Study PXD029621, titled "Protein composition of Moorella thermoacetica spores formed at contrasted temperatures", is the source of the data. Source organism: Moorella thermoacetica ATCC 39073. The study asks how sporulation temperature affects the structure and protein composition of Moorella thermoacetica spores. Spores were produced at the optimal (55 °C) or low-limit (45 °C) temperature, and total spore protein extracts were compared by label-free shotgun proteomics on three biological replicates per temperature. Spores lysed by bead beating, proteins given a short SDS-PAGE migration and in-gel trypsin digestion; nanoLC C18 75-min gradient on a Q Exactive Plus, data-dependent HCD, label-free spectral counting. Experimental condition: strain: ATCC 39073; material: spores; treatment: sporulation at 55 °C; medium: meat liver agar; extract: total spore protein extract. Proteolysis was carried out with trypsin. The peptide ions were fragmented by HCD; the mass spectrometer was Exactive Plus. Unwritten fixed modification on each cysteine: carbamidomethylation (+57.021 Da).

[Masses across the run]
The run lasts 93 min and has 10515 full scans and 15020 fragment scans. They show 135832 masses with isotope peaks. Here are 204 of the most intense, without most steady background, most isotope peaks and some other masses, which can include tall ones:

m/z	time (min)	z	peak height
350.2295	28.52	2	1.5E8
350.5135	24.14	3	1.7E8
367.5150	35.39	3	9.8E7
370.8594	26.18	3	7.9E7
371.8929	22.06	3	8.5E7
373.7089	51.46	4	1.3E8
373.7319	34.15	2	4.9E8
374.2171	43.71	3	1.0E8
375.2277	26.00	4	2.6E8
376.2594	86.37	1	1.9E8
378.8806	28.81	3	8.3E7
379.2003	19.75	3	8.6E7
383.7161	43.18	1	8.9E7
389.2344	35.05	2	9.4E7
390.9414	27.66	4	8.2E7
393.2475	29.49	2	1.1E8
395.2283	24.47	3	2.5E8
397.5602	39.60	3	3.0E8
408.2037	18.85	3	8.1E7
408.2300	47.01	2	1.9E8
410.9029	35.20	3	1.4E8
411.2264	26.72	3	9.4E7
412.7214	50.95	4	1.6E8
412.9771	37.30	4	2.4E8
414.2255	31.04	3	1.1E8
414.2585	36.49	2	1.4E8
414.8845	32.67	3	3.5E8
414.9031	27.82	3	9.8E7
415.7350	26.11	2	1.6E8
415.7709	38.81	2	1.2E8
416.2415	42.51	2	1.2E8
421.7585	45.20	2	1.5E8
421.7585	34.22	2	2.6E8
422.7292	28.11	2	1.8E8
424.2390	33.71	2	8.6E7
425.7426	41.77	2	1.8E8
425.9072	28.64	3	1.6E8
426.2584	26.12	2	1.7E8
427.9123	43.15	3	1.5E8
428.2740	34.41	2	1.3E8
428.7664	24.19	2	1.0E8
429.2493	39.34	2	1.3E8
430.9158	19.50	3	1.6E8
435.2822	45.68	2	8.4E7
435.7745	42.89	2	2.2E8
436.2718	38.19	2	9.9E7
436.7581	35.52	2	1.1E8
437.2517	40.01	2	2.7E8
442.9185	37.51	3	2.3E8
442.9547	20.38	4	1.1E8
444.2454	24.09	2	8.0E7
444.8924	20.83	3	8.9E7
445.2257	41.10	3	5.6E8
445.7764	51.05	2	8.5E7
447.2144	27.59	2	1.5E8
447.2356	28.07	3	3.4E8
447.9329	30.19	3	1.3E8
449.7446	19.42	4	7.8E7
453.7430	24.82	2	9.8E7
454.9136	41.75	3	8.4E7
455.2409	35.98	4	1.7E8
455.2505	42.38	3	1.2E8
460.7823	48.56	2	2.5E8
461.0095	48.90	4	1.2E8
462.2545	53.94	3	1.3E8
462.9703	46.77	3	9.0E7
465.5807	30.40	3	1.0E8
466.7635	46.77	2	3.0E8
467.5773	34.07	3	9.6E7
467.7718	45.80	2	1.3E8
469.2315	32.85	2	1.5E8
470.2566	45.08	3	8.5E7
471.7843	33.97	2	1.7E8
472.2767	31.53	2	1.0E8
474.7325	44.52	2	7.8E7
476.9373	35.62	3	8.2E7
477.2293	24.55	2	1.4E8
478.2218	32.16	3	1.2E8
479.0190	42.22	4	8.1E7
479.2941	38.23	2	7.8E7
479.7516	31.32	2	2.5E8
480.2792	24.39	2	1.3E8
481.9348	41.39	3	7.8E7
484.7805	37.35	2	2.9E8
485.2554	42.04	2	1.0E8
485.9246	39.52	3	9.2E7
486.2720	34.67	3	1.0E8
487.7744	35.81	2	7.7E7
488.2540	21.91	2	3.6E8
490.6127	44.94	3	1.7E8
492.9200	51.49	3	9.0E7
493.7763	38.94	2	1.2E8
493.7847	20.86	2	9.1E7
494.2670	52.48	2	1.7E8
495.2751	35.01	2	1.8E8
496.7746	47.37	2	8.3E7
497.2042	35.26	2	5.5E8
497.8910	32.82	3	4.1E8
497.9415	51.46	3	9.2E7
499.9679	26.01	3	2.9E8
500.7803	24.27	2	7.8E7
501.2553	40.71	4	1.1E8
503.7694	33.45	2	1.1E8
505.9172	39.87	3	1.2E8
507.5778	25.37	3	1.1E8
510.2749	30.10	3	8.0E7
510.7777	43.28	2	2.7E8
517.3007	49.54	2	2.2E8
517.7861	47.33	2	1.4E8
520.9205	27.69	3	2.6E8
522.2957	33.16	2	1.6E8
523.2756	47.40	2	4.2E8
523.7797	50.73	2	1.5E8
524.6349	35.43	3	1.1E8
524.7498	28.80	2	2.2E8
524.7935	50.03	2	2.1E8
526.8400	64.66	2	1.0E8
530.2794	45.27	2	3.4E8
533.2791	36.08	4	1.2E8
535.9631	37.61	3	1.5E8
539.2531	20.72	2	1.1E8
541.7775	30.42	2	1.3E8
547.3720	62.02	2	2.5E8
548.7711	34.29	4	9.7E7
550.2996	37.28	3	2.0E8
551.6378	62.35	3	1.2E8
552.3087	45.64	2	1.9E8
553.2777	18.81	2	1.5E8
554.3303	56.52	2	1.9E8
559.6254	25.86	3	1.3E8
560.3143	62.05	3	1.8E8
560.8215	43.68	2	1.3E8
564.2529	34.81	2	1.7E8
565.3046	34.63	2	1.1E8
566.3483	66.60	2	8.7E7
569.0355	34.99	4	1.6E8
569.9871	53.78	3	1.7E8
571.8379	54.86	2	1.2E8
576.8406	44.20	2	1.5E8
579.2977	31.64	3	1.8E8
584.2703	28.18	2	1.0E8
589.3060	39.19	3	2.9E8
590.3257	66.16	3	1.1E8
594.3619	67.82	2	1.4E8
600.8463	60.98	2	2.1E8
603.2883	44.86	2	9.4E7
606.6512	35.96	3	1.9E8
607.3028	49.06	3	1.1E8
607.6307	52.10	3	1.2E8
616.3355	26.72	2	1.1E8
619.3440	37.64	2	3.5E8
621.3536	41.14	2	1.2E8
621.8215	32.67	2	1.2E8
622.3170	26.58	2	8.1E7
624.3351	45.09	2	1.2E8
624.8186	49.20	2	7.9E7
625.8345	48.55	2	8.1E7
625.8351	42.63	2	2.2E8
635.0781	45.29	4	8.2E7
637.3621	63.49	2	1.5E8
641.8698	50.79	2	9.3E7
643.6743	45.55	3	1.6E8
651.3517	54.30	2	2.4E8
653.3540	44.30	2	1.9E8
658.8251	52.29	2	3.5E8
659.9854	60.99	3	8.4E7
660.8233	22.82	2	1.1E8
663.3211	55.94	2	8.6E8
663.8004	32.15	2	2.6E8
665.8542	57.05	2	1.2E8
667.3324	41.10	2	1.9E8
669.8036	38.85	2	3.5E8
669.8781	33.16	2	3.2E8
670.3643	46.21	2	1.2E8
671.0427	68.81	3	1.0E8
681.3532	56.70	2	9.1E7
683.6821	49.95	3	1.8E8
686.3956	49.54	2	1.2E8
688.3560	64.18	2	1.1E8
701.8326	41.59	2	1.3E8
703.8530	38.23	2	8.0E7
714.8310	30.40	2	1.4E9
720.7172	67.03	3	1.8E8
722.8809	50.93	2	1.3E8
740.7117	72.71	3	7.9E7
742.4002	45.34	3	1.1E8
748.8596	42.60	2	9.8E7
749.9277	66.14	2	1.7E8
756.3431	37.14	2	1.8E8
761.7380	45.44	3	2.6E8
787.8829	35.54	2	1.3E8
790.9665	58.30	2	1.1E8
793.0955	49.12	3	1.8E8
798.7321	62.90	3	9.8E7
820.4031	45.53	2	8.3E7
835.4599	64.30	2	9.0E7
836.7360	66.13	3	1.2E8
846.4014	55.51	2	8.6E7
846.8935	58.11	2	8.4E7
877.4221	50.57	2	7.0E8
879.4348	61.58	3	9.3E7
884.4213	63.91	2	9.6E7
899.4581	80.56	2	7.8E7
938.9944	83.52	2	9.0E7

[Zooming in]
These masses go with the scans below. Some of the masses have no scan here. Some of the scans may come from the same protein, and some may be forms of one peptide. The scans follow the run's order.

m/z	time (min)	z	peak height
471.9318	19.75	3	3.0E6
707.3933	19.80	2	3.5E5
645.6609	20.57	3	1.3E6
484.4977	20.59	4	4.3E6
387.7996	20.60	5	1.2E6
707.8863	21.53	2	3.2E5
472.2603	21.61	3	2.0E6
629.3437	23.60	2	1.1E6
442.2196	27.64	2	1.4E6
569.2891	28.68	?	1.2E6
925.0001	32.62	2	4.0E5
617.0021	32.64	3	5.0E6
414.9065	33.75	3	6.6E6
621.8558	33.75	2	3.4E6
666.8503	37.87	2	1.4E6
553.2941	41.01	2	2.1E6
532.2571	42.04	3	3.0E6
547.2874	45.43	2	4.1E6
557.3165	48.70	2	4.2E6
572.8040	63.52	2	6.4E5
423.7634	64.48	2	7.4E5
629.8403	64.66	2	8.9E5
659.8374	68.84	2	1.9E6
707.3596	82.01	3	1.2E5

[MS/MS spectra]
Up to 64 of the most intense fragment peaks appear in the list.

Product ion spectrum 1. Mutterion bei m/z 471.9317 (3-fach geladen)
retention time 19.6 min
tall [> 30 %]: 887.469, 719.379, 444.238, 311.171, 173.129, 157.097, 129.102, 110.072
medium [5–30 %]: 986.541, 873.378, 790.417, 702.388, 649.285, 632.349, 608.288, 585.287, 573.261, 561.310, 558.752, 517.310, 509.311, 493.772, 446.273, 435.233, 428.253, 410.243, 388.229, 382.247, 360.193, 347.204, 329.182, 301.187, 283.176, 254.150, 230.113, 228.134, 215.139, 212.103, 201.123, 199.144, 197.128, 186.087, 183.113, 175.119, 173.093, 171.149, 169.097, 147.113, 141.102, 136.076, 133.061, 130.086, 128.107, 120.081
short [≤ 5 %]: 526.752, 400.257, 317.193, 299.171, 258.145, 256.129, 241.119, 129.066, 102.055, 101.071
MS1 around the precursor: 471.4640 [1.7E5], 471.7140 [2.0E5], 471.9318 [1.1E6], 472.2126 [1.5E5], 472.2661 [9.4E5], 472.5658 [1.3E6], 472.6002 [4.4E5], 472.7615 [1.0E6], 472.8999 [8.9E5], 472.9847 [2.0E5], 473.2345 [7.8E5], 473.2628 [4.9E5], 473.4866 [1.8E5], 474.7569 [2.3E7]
Peptide call: VGATVVPASAGNSKR (confidence 99%)
What each peak is: 101.071 is int GA-CO | 129.066 is int GA | 129.102 is a(2) | 141.102 is int PA-CO | 157.097 is b(2) | 169.097 is int PA | 171.149 is int VV-CO | 173.093 is int AT | 173.129 is int TV-CO | 175.119 is y(1) | 183.113 is int TV-H2O | 197.128 is int VP | 199.144 is int VV | 201.123 is int TV | 212.103 is int GAT-H2O | 228.134 is b(3) | 230.113 is int GAT | 256.129 is int PAS | 301.187 is a(4) | 311.171 is b(4)-H2O | 329.182 is b(4) | 360.193 is y(7)^2+ | 400.257 is a(5) | 410.243 is b(5)-H2O | 428.253 is b(5) | 435.233 is y(9)-H2O^2+ | 444.238 is y(9)^2+ | 493.772 is y(10)^2+ | 509.311 is b(6)-H2O | 561.310 is y(5) | 632.349 is y(6) | 719.379 is y(7) | 790.417 is y(8) | 887.469 is y(9) | 986.541 is y(10)

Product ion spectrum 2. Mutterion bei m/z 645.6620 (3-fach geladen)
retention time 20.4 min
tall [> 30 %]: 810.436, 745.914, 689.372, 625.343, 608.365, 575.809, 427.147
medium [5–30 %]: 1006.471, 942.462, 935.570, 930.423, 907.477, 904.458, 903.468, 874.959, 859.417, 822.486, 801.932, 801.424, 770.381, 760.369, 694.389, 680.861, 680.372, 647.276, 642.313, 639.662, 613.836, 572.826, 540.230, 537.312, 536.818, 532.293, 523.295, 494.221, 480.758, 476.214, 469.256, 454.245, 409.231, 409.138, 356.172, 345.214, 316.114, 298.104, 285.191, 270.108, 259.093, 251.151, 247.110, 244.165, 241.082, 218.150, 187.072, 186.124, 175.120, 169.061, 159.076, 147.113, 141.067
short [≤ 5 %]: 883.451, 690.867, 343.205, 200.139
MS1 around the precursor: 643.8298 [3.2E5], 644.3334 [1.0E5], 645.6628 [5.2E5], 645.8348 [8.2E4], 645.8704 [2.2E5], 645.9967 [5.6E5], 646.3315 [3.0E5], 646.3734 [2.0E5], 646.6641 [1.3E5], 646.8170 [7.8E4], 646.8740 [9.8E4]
Peptide call: EGEELQVSRPSDAKPHR (confidence 99%)
What each peak is: 159.076 is a(2) | 169.061 is b(2)-H2O | 175.120 is y(1) | 187.072 is b(2) | 200.139 is int AK | 241.082 is int EE-H2O | 259.093 is int EE | 298.104 is b(3)-H2O | 316.114 is b(3) | 409.231 is y(3) | 427.147 is b(4)-H2O | 454.245 is y(8)^2+ | 532.293 is y(9)^2+ | 540.230 is b(5)-H2O | 575.809 is y(10)^2+ | 608.365 is y(5) | 625.343 is y(11)^2+ | 639.662 is precursor-H2O^3+ | 680.372 is y(12)-H2O^2+ | 680.861 is y(12)-NH3^2+ | 689.372 is y(12)^2+ | 745.914 is y(13)^2+ | 801.424 is y(14)-H2O^2+ | 801.932 is y(14)-H2O^2+ 13C | 874.959 is y(15)^2+ | 903.468 is y(16)^2+ | 907.477 is y(8)
Further peaks fit a co-eluting peptide: FAHLKPEHIAK (2+, m/z 645.87): 147.113 is y(1) | 218.150 is y(2) | 356.172 is b(3) | 469.256 is b(4) | 694.389 is y(6) | 822.486 is y(7) | 935.570 is y(8)

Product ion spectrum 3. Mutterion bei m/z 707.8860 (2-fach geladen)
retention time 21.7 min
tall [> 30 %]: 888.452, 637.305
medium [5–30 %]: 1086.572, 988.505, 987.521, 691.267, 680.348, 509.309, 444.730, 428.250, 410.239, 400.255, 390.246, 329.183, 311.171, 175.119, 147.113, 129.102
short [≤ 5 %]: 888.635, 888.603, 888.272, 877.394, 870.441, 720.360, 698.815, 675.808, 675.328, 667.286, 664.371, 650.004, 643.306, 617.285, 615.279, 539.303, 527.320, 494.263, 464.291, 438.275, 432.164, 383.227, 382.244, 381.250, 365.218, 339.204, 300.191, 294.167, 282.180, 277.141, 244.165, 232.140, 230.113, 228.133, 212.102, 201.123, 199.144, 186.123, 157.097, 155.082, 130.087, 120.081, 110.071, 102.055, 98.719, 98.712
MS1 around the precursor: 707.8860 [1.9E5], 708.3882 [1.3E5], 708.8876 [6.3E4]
Against scan 1, this peptide measures about 0.98 Da heavier. Shared peaks include scan 1's b(2), b(3), b(4), b(5) and y(1). Shifted by that mass, divided by the ion's charge: that scan's y(7) to 720.360, y(9) to 888.452, y(9)^2+ to 444.730, y(10) to 987.521, y(10)^2+ to 494.263.
Peptide call: VGATVVPASAGN(+0.98)SKR (confidence 98%)
What each peak is: 129.102 is a(2) | 157.097 is b(2) | 175.119 is y(1) | 199.144 is int VV | 201.123 is int TV | 212.102 is int GAT-H2O | 228.133 is b(3) | 230.113 is int GAT | 282.180 is int TVV-H2O | 300.191 is int TVV | 311.171 is b(4)-H2O | 329.183 is b(4) | 390.246 is y(3) | 400.255 is a(5) | 410.239 is b(5)-H2O | 428.250 is b(5) | 444.730 is y(9)^2+ | 494.263 is y(10)^2+ | 509.309 is b(6)-H2O | 527.320 is b(6) | 720.360 is y(7) | 870.441 is y(9)-H2O | 888.452 is y(9) | 987.521 is y(10)

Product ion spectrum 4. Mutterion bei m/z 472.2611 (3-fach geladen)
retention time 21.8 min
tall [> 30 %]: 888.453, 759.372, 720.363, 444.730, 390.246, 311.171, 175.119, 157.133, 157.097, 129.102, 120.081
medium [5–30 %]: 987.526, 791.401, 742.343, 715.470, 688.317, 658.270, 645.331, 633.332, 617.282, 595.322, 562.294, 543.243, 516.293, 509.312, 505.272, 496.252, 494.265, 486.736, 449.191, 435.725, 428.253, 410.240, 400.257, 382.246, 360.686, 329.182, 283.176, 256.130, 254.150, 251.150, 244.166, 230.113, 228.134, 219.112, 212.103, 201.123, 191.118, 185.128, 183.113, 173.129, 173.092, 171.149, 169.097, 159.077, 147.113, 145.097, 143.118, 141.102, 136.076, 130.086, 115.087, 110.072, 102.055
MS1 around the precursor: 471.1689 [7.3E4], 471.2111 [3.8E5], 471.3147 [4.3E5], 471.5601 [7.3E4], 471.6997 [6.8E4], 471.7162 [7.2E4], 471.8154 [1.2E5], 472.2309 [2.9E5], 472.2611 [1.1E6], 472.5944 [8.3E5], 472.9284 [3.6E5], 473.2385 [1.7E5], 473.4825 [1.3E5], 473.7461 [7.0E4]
The same neutral mass as scan 3, in a different charge state and at about the same time. The peaks in common include that scan's b(5), y(1), y(3), y(7), y(9), y(9)^2+, y(10) and y(10)^2+.
Peptide call: VGATVVPASAGN(+0.98)SKR (confidence 99%)
What each peak is: 129.102 is a(2) | 141.102 is int PA-CO | 145.097 is int AT-CO | 157.097 is b(2) | 159.077 is int AS | 169.097 is int PA | 173.092 is int AT | 173.129 is int TV-CO | 175.119 is y(1) | 183.113 is int TV-H2O | 201.123 is int TV | 212.103 is int GAT-H2O | 228.134 is b(3) | 230.113 is int GAT | 256.130 is int PAS | 311.171 is b(4)-H2O | 329.182 is b(4) | 360.686 is y(7)^2+ | 390.246 is y(3) | 400.257 is a(5) | 410.240 is b(5)-H2O | 428.253 is b(5) | 435.725 is y(9)-H2O^2+ | 444.730 is y(9)^2+ | 494.265 is y(10)^2+ | 505.272 is y(4) | 509.312 is b(6)-H2O | 562.294 is y(5) | 633.332 is y(6) | 720.363 is y(7) | 791.401 is y(8) | 888.453 is y(9) | 987.526 is y(10)

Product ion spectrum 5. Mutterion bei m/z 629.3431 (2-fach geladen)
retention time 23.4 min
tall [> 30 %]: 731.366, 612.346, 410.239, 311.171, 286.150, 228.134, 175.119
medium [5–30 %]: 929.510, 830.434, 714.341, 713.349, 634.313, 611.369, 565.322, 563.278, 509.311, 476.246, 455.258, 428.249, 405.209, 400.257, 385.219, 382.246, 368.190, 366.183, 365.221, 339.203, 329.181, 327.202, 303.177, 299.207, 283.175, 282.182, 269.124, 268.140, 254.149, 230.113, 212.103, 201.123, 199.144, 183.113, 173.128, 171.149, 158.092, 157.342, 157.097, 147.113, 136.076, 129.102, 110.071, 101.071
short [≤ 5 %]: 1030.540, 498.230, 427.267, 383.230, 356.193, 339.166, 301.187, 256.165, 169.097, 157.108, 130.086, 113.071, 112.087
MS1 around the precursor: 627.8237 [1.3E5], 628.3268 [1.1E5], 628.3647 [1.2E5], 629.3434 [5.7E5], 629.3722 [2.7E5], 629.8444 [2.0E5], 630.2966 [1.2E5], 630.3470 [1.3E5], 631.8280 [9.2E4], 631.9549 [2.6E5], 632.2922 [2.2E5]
Compared with scan 1, this peptide measures about 156.10 Da lighter. Shared peaks include that scan's b(2), b(3), b(4) and b(5). Moved by the same mass: scan 1's y(5) to 405.209 (y(4) here), y(6) to 476.246 (y(5) here), y(7) to 563.278 (y(6) here), y(8) to 634.313 (y(7) here), y(9) to 731.366 (y(8) here).
Peptide call: VGATVVPASAGNSK (confidence 99%)
What each peak is: 129.102 is a(2) | 130.086 is y(1)-NH3 | 147.113 is y(1) | 157.097 is b(2) | 169.097 is int PA | 171.149 is int VV-CO | 173.128 is int TV-CO | 183.113 is int TV-H2O | 199.144 is int VV | 201.123 is int TV | 212.103 is int GAT-H2O | 228.134 is b(3) | 230.113 is int GAT | 301.187 is a(4) | 311.171 is b(4)-H2O | 329.181 is b(4) | 366.183 is y(8)^2+ | 400.257 is a(5) | 405.209 is y(4) | 410.239 is b(5)-H2O | 428.249 is b(5) | 476.246 is y(5) | 498.230 is int PASAGN | 509.311 is b(6)-H2O | 563.278 is y(6) | 634.313 is y(7) | 714.341 is y(8)-NH3 | 731.366 is y(8) | 830.434 is y(9) | 929.510 is y(10)

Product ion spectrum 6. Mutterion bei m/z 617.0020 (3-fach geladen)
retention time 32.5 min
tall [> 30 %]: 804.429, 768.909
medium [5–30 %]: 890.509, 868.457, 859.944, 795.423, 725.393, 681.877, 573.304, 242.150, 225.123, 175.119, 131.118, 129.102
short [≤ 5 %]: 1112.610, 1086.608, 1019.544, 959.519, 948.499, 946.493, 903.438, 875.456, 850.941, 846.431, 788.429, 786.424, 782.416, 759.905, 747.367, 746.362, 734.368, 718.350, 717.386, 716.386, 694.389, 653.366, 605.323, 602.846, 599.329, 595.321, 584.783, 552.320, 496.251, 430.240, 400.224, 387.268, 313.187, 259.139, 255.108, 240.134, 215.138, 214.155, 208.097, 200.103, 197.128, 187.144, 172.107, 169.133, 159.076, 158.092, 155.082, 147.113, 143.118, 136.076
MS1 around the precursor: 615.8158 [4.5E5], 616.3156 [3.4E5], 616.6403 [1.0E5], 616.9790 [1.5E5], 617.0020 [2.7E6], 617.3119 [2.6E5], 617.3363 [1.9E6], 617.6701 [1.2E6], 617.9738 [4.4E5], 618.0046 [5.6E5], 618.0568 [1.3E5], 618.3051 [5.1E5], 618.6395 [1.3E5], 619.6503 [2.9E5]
Peptide call: LQASSGTTGRPVVVGYTR (confidence 99%)
What each peak is: 136.076 is Y immonium | 158.092 is y(1)-NH3 | 159.076 is int AS | 169.133 is int PV-CO | 172.107 is int QA-CO | 175.119 is y(1) | 197.128 is int PV | 200.103 is int QA | 214.155 is a(2) | 225.123 is b(2)-NH3 | 242.150 is b(2) | 259.139 is y(2)-NH3 | 313.187 is b(3) | 496.251 is y(4) | 552.320 is y(10)^2+ | 595.321 is y(5) | 602.846 is y(11)^2+ | 653.366 is y(12)^2+ | 681.877 is y(13)^2+ | 694.389 is y(6) | 716.386 is y(14)-H2O^2+ | 725.393 is y(14)^2+ | 746.362 is b(8) | 759.905 is y(15)-H2O^2+ | 768.909 is y(15)^2+ | 795.423 is y(16)-H2O^2+ | 804.429 is y(16)^2+ | 859.944 is y(17)-NH3^2+ | 868.457 is y(17)^2+ | 890.509 is y(8) | 1086.608 is y(10)-NH3

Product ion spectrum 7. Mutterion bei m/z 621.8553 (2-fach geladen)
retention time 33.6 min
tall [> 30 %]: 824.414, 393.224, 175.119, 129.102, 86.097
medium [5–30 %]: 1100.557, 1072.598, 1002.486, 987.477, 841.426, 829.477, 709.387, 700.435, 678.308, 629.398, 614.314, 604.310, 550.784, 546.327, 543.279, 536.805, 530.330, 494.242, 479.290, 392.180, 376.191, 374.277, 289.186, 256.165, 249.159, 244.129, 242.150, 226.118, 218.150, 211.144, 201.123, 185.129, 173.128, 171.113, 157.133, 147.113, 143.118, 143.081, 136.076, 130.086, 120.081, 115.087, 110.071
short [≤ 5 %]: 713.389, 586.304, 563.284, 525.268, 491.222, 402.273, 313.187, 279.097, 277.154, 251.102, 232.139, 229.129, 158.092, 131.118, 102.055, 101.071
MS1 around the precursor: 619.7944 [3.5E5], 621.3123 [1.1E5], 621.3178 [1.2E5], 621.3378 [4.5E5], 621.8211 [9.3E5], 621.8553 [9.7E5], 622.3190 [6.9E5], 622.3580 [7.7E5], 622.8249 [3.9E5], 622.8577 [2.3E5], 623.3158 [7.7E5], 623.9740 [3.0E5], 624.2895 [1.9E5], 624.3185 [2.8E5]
Peptide call: GIDKEAVGALAAK (confidence 99%)
What each peak is: 86.097 is L/I immonium | 102.055 is E immonium | 129.102 is y(1)-H2O | 130.086 is y(1)-NH3 | 143.118 is a(2) | 147.113 is y(1) | 171.113 is b(2) | 201.123 is y(2)-NH3 | 218.150 is y(2) | 242.150 is int GAL | 289.186 is y(3) | 313.187 is int GALA | 402.273 is y(4) | 479.290 is y(10)^2+ | 525.268 is b(5)-H2O | 530.330 is y(6) | 536.805 is y(11)^2+ | 543.279 is b(5) | 614.314 is b(6) | 629.398 is y(7) | 700.435 is y(8) | 713.389 is b(7) | 824.414 is b(9)-NH3 | 829.477 is y(9) | 1072.598 is y(11)
Further peaks fit a co-eluting peptide: AALYDYGDKVK (2+, m/z 621.82): 143.081 is b(2) | 256.165 is b(3) | 374.277 is y(3) | 546.327 is y(5) | 709.387 is y(6) | 987.477 is y(8) | 1100.557 is y(9)

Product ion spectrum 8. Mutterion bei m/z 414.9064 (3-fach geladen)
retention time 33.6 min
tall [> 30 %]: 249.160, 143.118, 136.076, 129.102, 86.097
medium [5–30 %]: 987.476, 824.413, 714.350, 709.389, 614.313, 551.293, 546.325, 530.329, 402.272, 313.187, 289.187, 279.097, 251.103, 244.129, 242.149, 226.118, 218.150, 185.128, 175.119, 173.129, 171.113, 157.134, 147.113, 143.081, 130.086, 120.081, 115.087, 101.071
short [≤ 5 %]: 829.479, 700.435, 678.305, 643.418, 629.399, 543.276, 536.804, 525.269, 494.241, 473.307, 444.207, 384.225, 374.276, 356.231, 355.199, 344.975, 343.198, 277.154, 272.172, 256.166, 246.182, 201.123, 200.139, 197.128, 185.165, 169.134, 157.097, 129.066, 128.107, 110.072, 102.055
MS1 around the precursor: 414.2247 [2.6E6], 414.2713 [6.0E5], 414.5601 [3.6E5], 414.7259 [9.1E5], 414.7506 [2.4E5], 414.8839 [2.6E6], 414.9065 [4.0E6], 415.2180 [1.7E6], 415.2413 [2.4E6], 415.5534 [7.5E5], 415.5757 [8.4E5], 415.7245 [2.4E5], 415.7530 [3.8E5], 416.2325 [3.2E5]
The same neutral mass as scan 7, at another charge and at about the same time. The peaks in common include scan 7's y(2), y(3), y(4), y(6), y(7), y(8), y(9) and y(11)^2+.
Peptide call: GIDKEAVGALAAK (confidence 99%)
What each peak is: 86.097 is L/I immonium | 101.071 is int GA-CO | 102.055 is E immonium | 129.066 is int GA | 129.102 is y(1)-H2O | 130.086 is y(1)-NH3 | 143.118 is a(2) | 147.113 is y(1) | 157.097 is int VG | 157.134 is int AL-CO | 171.113 is b(2) | 185.128 is int AL | 200.139 is y(2)-H2O | 201.123 is y(2)-NH3 | 218.150 is y(2) | 242.149 is int GAL | 244.129 is int DK | 289.187 is y(3) | 313.187 is int GALA | 402.272 is y(4) | 444.207 is int DKEA | 473.307 is y(5) | 525.269 is b(5)-H2O | 530.329 is y(6) | 536.804 is y(11)^2+ | 543.276 is b(5) | 614.313 is b(6) | 629.399 is y(7) | 700.435 is y(8) | 824.413 is b(9)-NH3 | 829.479 is y(9)
Further peaks fit a co-eluting peptide: AALYDYGDKVK (3+, m/z 414.88): 143.081 is b(2) | 246.182 is y(2) | 256.166 is b(3) | 374.276 is y(3) | 546.325 is y(5) | 709.389 is y(6) | 987.476 is y(8)

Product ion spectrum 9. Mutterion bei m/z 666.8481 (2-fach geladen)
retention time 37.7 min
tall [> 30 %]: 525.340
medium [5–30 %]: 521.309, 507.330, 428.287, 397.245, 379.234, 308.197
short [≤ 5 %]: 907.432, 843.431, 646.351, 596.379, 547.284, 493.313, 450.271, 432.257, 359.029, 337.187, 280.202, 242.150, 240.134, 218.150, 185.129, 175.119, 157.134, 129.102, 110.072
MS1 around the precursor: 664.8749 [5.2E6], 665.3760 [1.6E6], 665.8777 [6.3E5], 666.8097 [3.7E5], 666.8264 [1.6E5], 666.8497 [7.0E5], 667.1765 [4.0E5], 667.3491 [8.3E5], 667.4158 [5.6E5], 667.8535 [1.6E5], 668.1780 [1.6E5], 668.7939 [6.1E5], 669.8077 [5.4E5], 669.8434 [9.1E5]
Peptide call: ALLQNM(+15.99)VDGVTR (confidence 90%)
What each peak is: 157.134 is a(2) | 175.119 is y(1) | 185.129 is b(2) | 280.202 is b(3)-H2O | 432.257 is y(4) | 547.284 is y(5) | 646.351 is y(6) | 843.431 is y(8)-CH4SO | 907.432 is y(8)

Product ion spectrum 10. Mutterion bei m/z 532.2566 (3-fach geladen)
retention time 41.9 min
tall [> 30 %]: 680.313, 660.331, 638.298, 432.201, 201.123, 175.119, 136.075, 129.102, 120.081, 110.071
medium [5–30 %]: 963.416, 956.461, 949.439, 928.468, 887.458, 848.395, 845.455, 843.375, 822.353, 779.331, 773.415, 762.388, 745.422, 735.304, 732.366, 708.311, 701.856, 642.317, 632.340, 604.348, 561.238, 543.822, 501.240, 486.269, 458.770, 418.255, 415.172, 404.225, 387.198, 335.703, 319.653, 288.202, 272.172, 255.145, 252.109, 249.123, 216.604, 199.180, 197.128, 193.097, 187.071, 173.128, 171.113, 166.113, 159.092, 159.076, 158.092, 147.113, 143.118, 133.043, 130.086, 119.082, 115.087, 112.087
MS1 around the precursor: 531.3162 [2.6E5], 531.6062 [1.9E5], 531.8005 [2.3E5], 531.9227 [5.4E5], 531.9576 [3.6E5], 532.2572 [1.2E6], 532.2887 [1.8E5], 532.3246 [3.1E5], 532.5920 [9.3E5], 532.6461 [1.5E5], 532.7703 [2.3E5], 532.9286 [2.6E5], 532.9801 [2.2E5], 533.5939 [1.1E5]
Peptide call: TRDISSLNFEPCR (confidence 90%)
What each peak is: 112.087 is R-NH3 immonium | 120.081 is F immonium | 133.043 is C(cam) immonium | 158.092 is y(1)-NH3 | 175.119 is y(1) | 216.604 is y(3)^2+ | 415.172 is y(3)-NH3 | 432.201 is y(3) | 486.269 is b(4) | 561.238 is y(4) | 632.340 is a(6) | 642.317 is b(6)-H2O | 660.331 is b(6) | 708.311 is y(5) | 745.422 is a(7) | 773.415 is b(7) | 822.353 is y(6) | 887.458 is b(8)

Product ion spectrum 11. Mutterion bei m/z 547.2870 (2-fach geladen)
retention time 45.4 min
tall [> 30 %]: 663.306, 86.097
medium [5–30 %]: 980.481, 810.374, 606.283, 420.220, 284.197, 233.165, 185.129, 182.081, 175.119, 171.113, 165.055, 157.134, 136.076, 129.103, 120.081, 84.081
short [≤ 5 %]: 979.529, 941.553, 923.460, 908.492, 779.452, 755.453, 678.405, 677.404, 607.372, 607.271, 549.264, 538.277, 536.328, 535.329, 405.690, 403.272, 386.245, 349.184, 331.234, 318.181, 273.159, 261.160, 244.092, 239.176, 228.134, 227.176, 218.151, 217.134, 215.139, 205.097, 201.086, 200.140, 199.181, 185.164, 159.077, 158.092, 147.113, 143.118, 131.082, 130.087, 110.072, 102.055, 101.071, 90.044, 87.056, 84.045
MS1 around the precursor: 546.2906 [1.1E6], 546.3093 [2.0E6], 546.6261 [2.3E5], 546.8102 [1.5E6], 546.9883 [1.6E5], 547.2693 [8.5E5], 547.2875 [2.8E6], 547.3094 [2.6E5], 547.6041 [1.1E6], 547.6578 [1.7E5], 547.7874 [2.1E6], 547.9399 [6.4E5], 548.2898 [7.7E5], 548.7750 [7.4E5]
Peptide call: LGLFGGEASSR (confidence 99%)
What each peak is: 84.045 is E-H2O immonium | 86.097 is L/I immonium | 102.055 is E immonium | 120.081 is F immonium | 131.082 is int AS-CO | 143.118 is a(2) | 158.092 is y(1)-NH3 | 159.077 is int AS | 171.113 is b(2) | 175.119 is y(1) | 201.086 is int EA | 205.097 is int FG | 233.165 is int LF-CO | 244.092 is int GGE | 261.160 is int LF | 284.197 is b(3) | 318.181 is int GLF | 349.184 is y(3) | 405.690 is y(8)^2+ | 420.220 is y(4) | 538.277 is precursor-H2O^2+ | 549.264 is y(5) | 606.283 is y(6) | 663.306 is y(7) | 810.374 is y(8) | 923.460 is y(9) | 980.481 is y(10)

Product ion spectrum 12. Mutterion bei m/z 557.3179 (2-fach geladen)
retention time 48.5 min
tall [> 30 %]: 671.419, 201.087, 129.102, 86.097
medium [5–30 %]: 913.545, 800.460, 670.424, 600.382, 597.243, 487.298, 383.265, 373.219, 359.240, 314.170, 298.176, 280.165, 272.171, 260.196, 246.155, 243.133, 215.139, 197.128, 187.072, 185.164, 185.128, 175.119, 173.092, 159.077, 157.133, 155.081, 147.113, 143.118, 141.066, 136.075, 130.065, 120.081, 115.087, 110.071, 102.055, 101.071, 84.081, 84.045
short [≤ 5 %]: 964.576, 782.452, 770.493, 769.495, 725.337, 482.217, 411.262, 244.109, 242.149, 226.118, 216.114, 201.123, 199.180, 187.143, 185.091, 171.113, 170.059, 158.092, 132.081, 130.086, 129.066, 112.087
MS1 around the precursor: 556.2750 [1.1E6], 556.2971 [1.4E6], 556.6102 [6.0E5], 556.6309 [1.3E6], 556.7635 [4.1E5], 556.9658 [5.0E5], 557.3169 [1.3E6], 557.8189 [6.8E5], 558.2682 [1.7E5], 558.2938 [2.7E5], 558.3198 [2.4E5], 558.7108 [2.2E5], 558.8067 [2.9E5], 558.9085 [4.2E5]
Peptide call: AEIEALQLAR (confidence 99%)
What each peak is: 84.045 is E-H2O immonium | 86.097 is L/I immonium | 101.071 is Q immonium | 102.055 is E immonium | 112.087 is R-NH3 immonium | 157.133 is int AL-CO | 158.092 is y(1)-NH3 | 173.092 is a(2) | 175.119 is y(1) | 185.128 is int AL | 201.087 is b(2) | 215.139 is int EI-CO | 242.149 is int LQ | 243.133 is int EI | 246.155 is y(2) | 314.170 is b(3) | 359.240 is y(3) | 487.298 is y(4) | 600.382 is y(5) | 671.419 is y(6) | 782.452 is y(7)-H2O | 800.460 is y(7) | 913.545 is y(8)

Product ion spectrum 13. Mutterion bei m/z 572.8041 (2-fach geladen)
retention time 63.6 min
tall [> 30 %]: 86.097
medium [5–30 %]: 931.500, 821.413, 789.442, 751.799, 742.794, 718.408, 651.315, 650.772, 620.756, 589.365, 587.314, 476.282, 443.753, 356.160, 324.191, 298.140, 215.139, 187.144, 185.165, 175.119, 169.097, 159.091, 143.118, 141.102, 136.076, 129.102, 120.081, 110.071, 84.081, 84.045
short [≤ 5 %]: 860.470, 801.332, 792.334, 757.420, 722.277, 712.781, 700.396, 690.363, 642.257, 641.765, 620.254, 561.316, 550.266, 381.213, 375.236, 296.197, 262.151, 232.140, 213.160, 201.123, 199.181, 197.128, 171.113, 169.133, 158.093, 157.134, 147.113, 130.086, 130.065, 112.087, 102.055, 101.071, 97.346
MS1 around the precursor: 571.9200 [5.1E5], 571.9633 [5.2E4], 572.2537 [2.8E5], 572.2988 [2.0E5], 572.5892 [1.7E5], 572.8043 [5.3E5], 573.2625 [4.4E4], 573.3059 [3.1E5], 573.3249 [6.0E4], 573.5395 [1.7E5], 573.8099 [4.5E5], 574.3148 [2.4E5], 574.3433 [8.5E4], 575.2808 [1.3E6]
Peptide call: (-17.03)-QFPAEITISR (confidence 99%)
What each peak is: 84.045 is a(1) | 86.097 is L/I immonium | 101.071 is Q immonium | 102.055 is E immonium | 112.087 is R-NH3 immonium | 120.081 is F immonium | 141.102 is int PA-CO | 158.093 is y(1)-NH3 | 169.097 is int PA | 175.119 is y(1) | 187.144 is int IT-CO | 197.128 is int IT-H2O | 201.123 is int IS | 215.139 is int IT | 262.151 is y(2) | 298.140 is int PAE | 356.160 is b(3) | 375.236 is y(3) | 443.753 is y(8)^2+ | 476.282 is y(4) | 589.365 is y(5) | 651.315 is b(6)-H2O | 700.396 is y(6)-H2O | 718.408 is y(6) | 789.442 is y(7)

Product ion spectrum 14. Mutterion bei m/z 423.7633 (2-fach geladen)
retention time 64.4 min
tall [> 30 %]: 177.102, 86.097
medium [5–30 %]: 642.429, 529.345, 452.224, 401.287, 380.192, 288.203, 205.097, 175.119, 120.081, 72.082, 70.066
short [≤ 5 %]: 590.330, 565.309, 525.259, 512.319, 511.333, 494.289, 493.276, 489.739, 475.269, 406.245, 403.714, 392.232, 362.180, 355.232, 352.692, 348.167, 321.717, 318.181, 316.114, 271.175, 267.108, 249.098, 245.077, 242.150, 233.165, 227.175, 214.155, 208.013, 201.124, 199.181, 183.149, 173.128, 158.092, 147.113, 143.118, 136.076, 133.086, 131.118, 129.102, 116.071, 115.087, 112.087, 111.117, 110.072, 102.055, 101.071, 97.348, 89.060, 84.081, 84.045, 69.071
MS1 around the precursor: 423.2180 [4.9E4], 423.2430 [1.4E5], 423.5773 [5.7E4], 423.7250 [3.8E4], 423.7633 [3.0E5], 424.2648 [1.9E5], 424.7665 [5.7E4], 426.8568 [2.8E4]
Peptide call: GFLQLLR (confidence 99%)
What each peak is: 84.045 is Q-NH3 immonium | 86.097 is L/I immonium | 101.071 is Q immonium | 112.087 is R-NH3 immonium | 120.081 is F immonium | 158.092 is y(1)-NH3 | 175.119 is y(1) | 177.102 is a(2) | 199.181 is int LL-CO | 205.097 is b(2) | 214.155 is int LQ-CO | 227.175 is int LL | 242.150 is int LQ | 271.175 is y(2)-NH3 | 288.203 is y(2) | 318.181 is b(3) | 321.717 is y(5)^2+ | 355.232 is int LQL | 401.287 is y(3) | 511.333 is y(4)-H2O | 512.319 is y(4)-NH3 | 529.345 is y(4) | 642.429 is y(5)

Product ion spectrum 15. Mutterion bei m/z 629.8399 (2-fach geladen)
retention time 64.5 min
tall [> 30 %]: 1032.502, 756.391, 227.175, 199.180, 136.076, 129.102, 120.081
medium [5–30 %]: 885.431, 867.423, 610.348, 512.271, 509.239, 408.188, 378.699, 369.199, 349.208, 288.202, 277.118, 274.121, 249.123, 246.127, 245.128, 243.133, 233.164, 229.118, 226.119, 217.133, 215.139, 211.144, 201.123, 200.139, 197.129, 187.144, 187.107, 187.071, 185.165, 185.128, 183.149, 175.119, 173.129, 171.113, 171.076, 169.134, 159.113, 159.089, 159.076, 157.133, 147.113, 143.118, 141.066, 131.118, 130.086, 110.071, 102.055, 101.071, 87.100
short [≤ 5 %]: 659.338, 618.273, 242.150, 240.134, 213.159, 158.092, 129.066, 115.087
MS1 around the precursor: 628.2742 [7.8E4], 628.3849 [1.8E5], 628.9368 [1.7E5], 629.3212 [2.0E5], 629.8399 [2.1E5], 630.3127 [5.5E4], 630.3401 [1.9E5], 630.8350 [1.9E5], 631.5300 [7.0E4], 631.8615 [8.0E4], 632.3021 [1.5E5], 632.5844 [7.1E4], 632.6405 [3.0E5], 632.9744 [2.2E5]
Peptide call: LIFEPFYTTK (confidence 99%)
What each peak is: 102.055 is E immonium | 120.081 is F immonium | 129.102 is y(1)-H2O | 130.086 is y(1)-NH3 | 136.076 is Y immonium | 147.113 is y(1) | 199.180 is a(2) | 217.133 is int PF-CO | 227.175 is b(2) | 245.128 is int PF | 249.123 is int FE-CO | 277.118 is int FE | 349.208 is y(3) | 378.699 is y(6)^2+ | 408.188 is int PFY | 509.239 is int PFYT | 512.271 is y(4) | 659.338 is y(5) | 756.391 is y(6) | 867.423 is y(7)-H2O | 885.431 is y(7) | 1032.502 is y(8)

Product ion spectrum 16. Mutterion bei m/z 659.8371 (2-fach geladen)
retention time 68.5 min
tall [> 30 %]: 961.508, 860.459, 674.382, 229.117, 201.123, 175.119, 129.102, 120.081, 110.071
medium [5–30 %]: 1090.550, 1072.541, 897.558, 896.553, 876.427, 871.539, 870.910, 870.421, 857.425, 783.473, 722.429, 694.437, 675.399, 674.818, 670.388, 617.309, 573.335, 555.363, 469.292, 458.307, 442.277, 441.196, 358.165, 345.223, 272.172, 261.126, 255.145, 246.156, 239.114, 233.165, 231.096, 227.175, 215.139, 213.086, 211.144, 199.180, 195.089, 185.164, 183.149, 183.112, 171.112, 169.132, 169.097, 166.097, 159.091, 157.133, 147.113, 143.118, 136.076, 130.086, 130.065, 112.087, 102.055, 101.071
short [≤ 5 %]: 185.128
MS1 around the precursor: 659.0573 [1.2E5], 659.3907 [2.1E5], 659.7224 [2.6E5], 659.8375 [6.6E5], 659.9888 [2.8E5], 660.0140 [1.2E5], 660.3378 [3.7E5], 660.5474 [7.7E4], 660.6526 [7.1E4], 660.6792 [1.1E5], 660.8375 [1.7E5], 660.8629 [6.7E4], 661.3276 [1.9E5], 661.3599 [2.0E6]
Peptide call: DLETWTDLVAR (confidence 99%)
What each peak is: 102.055 is E immonium | 112.087 is R-NH3 immonium | 143.118 is int VA-CO | 159.091 is W immonium | 171.112 is int VA | 175.119 is y(1) | 201.123 is a(2) | 213.086 is int ET-H2O | 229.117 is b(2) | 231.096 is int ET | 246.156 is y(2) | 345.223 is y(3) | 441.196 is b(4)-H2O | 458.307 is y(4) | 573.335 is y(5) | 674.382 is y(6) | 860.459 is y(7) | 961.508 is y(8) | 1072.541 is y(9)-H2O | 1090.550 is y(9)

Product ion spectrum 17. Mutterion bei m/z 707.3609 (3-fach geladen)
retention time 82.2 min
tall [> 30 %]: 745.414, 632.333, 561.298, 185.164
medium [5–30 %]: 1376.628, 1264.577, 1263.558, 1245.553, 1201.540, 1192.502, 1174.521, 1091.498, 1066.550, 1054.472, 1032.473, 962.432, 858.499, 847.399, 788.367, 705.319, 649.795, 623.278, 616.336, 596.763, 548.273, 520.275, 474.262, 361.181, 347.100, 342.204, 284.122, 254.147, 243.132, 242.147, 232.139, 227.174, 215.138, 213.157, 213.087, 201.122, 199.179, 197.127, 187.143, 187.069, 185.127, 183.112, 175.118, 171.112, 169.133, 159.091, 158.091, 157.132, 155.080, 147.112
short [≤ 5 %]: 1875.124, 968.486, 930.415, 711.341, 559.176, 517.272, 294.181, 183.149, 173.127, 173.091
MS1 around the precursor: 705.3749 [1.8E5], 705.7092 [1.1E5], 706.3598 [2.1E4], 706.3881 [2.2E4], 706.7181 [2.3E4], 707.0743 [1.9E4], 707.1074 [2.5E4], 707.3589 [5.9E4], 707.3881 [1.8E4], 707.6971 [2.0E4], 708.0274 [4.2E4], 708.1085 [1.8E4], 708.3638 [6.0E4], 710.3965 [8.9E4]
Peptide call: unassigned

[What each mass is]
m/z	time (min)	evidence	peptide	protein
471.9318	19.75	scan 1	VGATVVPASAGNSKR	Phenylacetate-coenzyme A ligase (Q2RG74)
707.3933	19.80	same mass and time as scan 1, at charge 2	VGATVVPASAGNSKR	Phenylacetate-coenzyme A ligase (Q2RG74)
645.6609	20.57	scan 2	EGEELQVSRPSDAKPHR	rplF
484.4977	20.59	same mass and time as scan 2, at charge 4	EGEELQVSRPSDAKPHR	rplF
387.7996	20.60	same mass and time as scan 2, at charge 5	EGEELQVSRPSDAKPHR	rplF
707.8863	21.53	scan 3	VGATVVPASAGN(+0.98)SKR	Phenylacetate-coenzyme A ligase (Q2RG74)
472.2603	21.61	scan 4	VGATVVPASAGN(+0.98)SKR	Phenylacetate-coenzyme A ligase (Q2RG74)
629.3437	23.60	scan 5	VGATVVPASAGNSK	Phenylacetate-coenzyme A ligase (Q2RG74)
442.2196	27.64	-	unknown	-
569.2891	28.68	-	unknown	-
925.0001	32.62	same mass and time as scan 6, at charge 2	LQASSGTTGRPVVVGYTR	Phenylacetate-coenzyme A ligase (Q2RG74)
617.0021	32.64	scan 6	LQASSGTTGRPVVVGYTR	Phenylacetate-coenzyme A ligase (Q2RG74)
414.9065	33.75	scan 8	GIDKEAVGALAAK	rplF
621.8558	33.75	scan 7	GIDKEAVGALAAK	rplF
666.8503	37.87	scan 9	ALLQNM(+15.99)VDGVTR	rplF
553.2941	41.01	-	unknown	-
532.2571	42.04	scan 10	TRDISSLNFEPCR	Phenylacetate-coenzyme A ligase (Q2RG74)
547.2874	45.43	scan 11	LGLFGGEASSR	Phenylacetate-coenzyme A ligase (Q2RG74)
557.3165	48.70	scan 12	AEIEALQLAR	Phenylacetate-coenzyme A ligase (Q2RG74)
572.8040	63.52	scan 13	(-17.03)-QFPAEITISR	rplF
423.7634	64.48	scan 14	GFLQLLR	histidine kinase (Q2RJD7)
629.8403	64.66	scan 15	LIFEPFYTTK	histidine kinase (Q2RJD7)
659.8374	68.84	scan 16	DLETWTDLVAR	Phenylacetate-coenzyme A ligase (Q2RG74)
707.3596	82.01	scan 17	unknown	-

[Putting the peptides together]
- Scans 1, 3, 4, 5, 6, 10, 11, 12 and 16: 7 peptides of Phenylacetate-coenzyme A ligase (Moth_2278, Q2RG74). These scans cover residues 13-22, 87-104, 106-116, 151-165, 206-216 and 299-311 of its 430 residues.
- Scans 2, 7, 8, 9 and 13: 4 peptides of Large ribosomal subunit protein uL6 (rplF, Q2RFR2). These scans cover residues 36-62, 70-81 and 135-147 of its 183 residues.
- Scans 14 and 15: 2 peptides of histidine kinase (Moth_1138, Q2RJD7). These scans cover residues 40-46 and 184-193 of its 234 residues.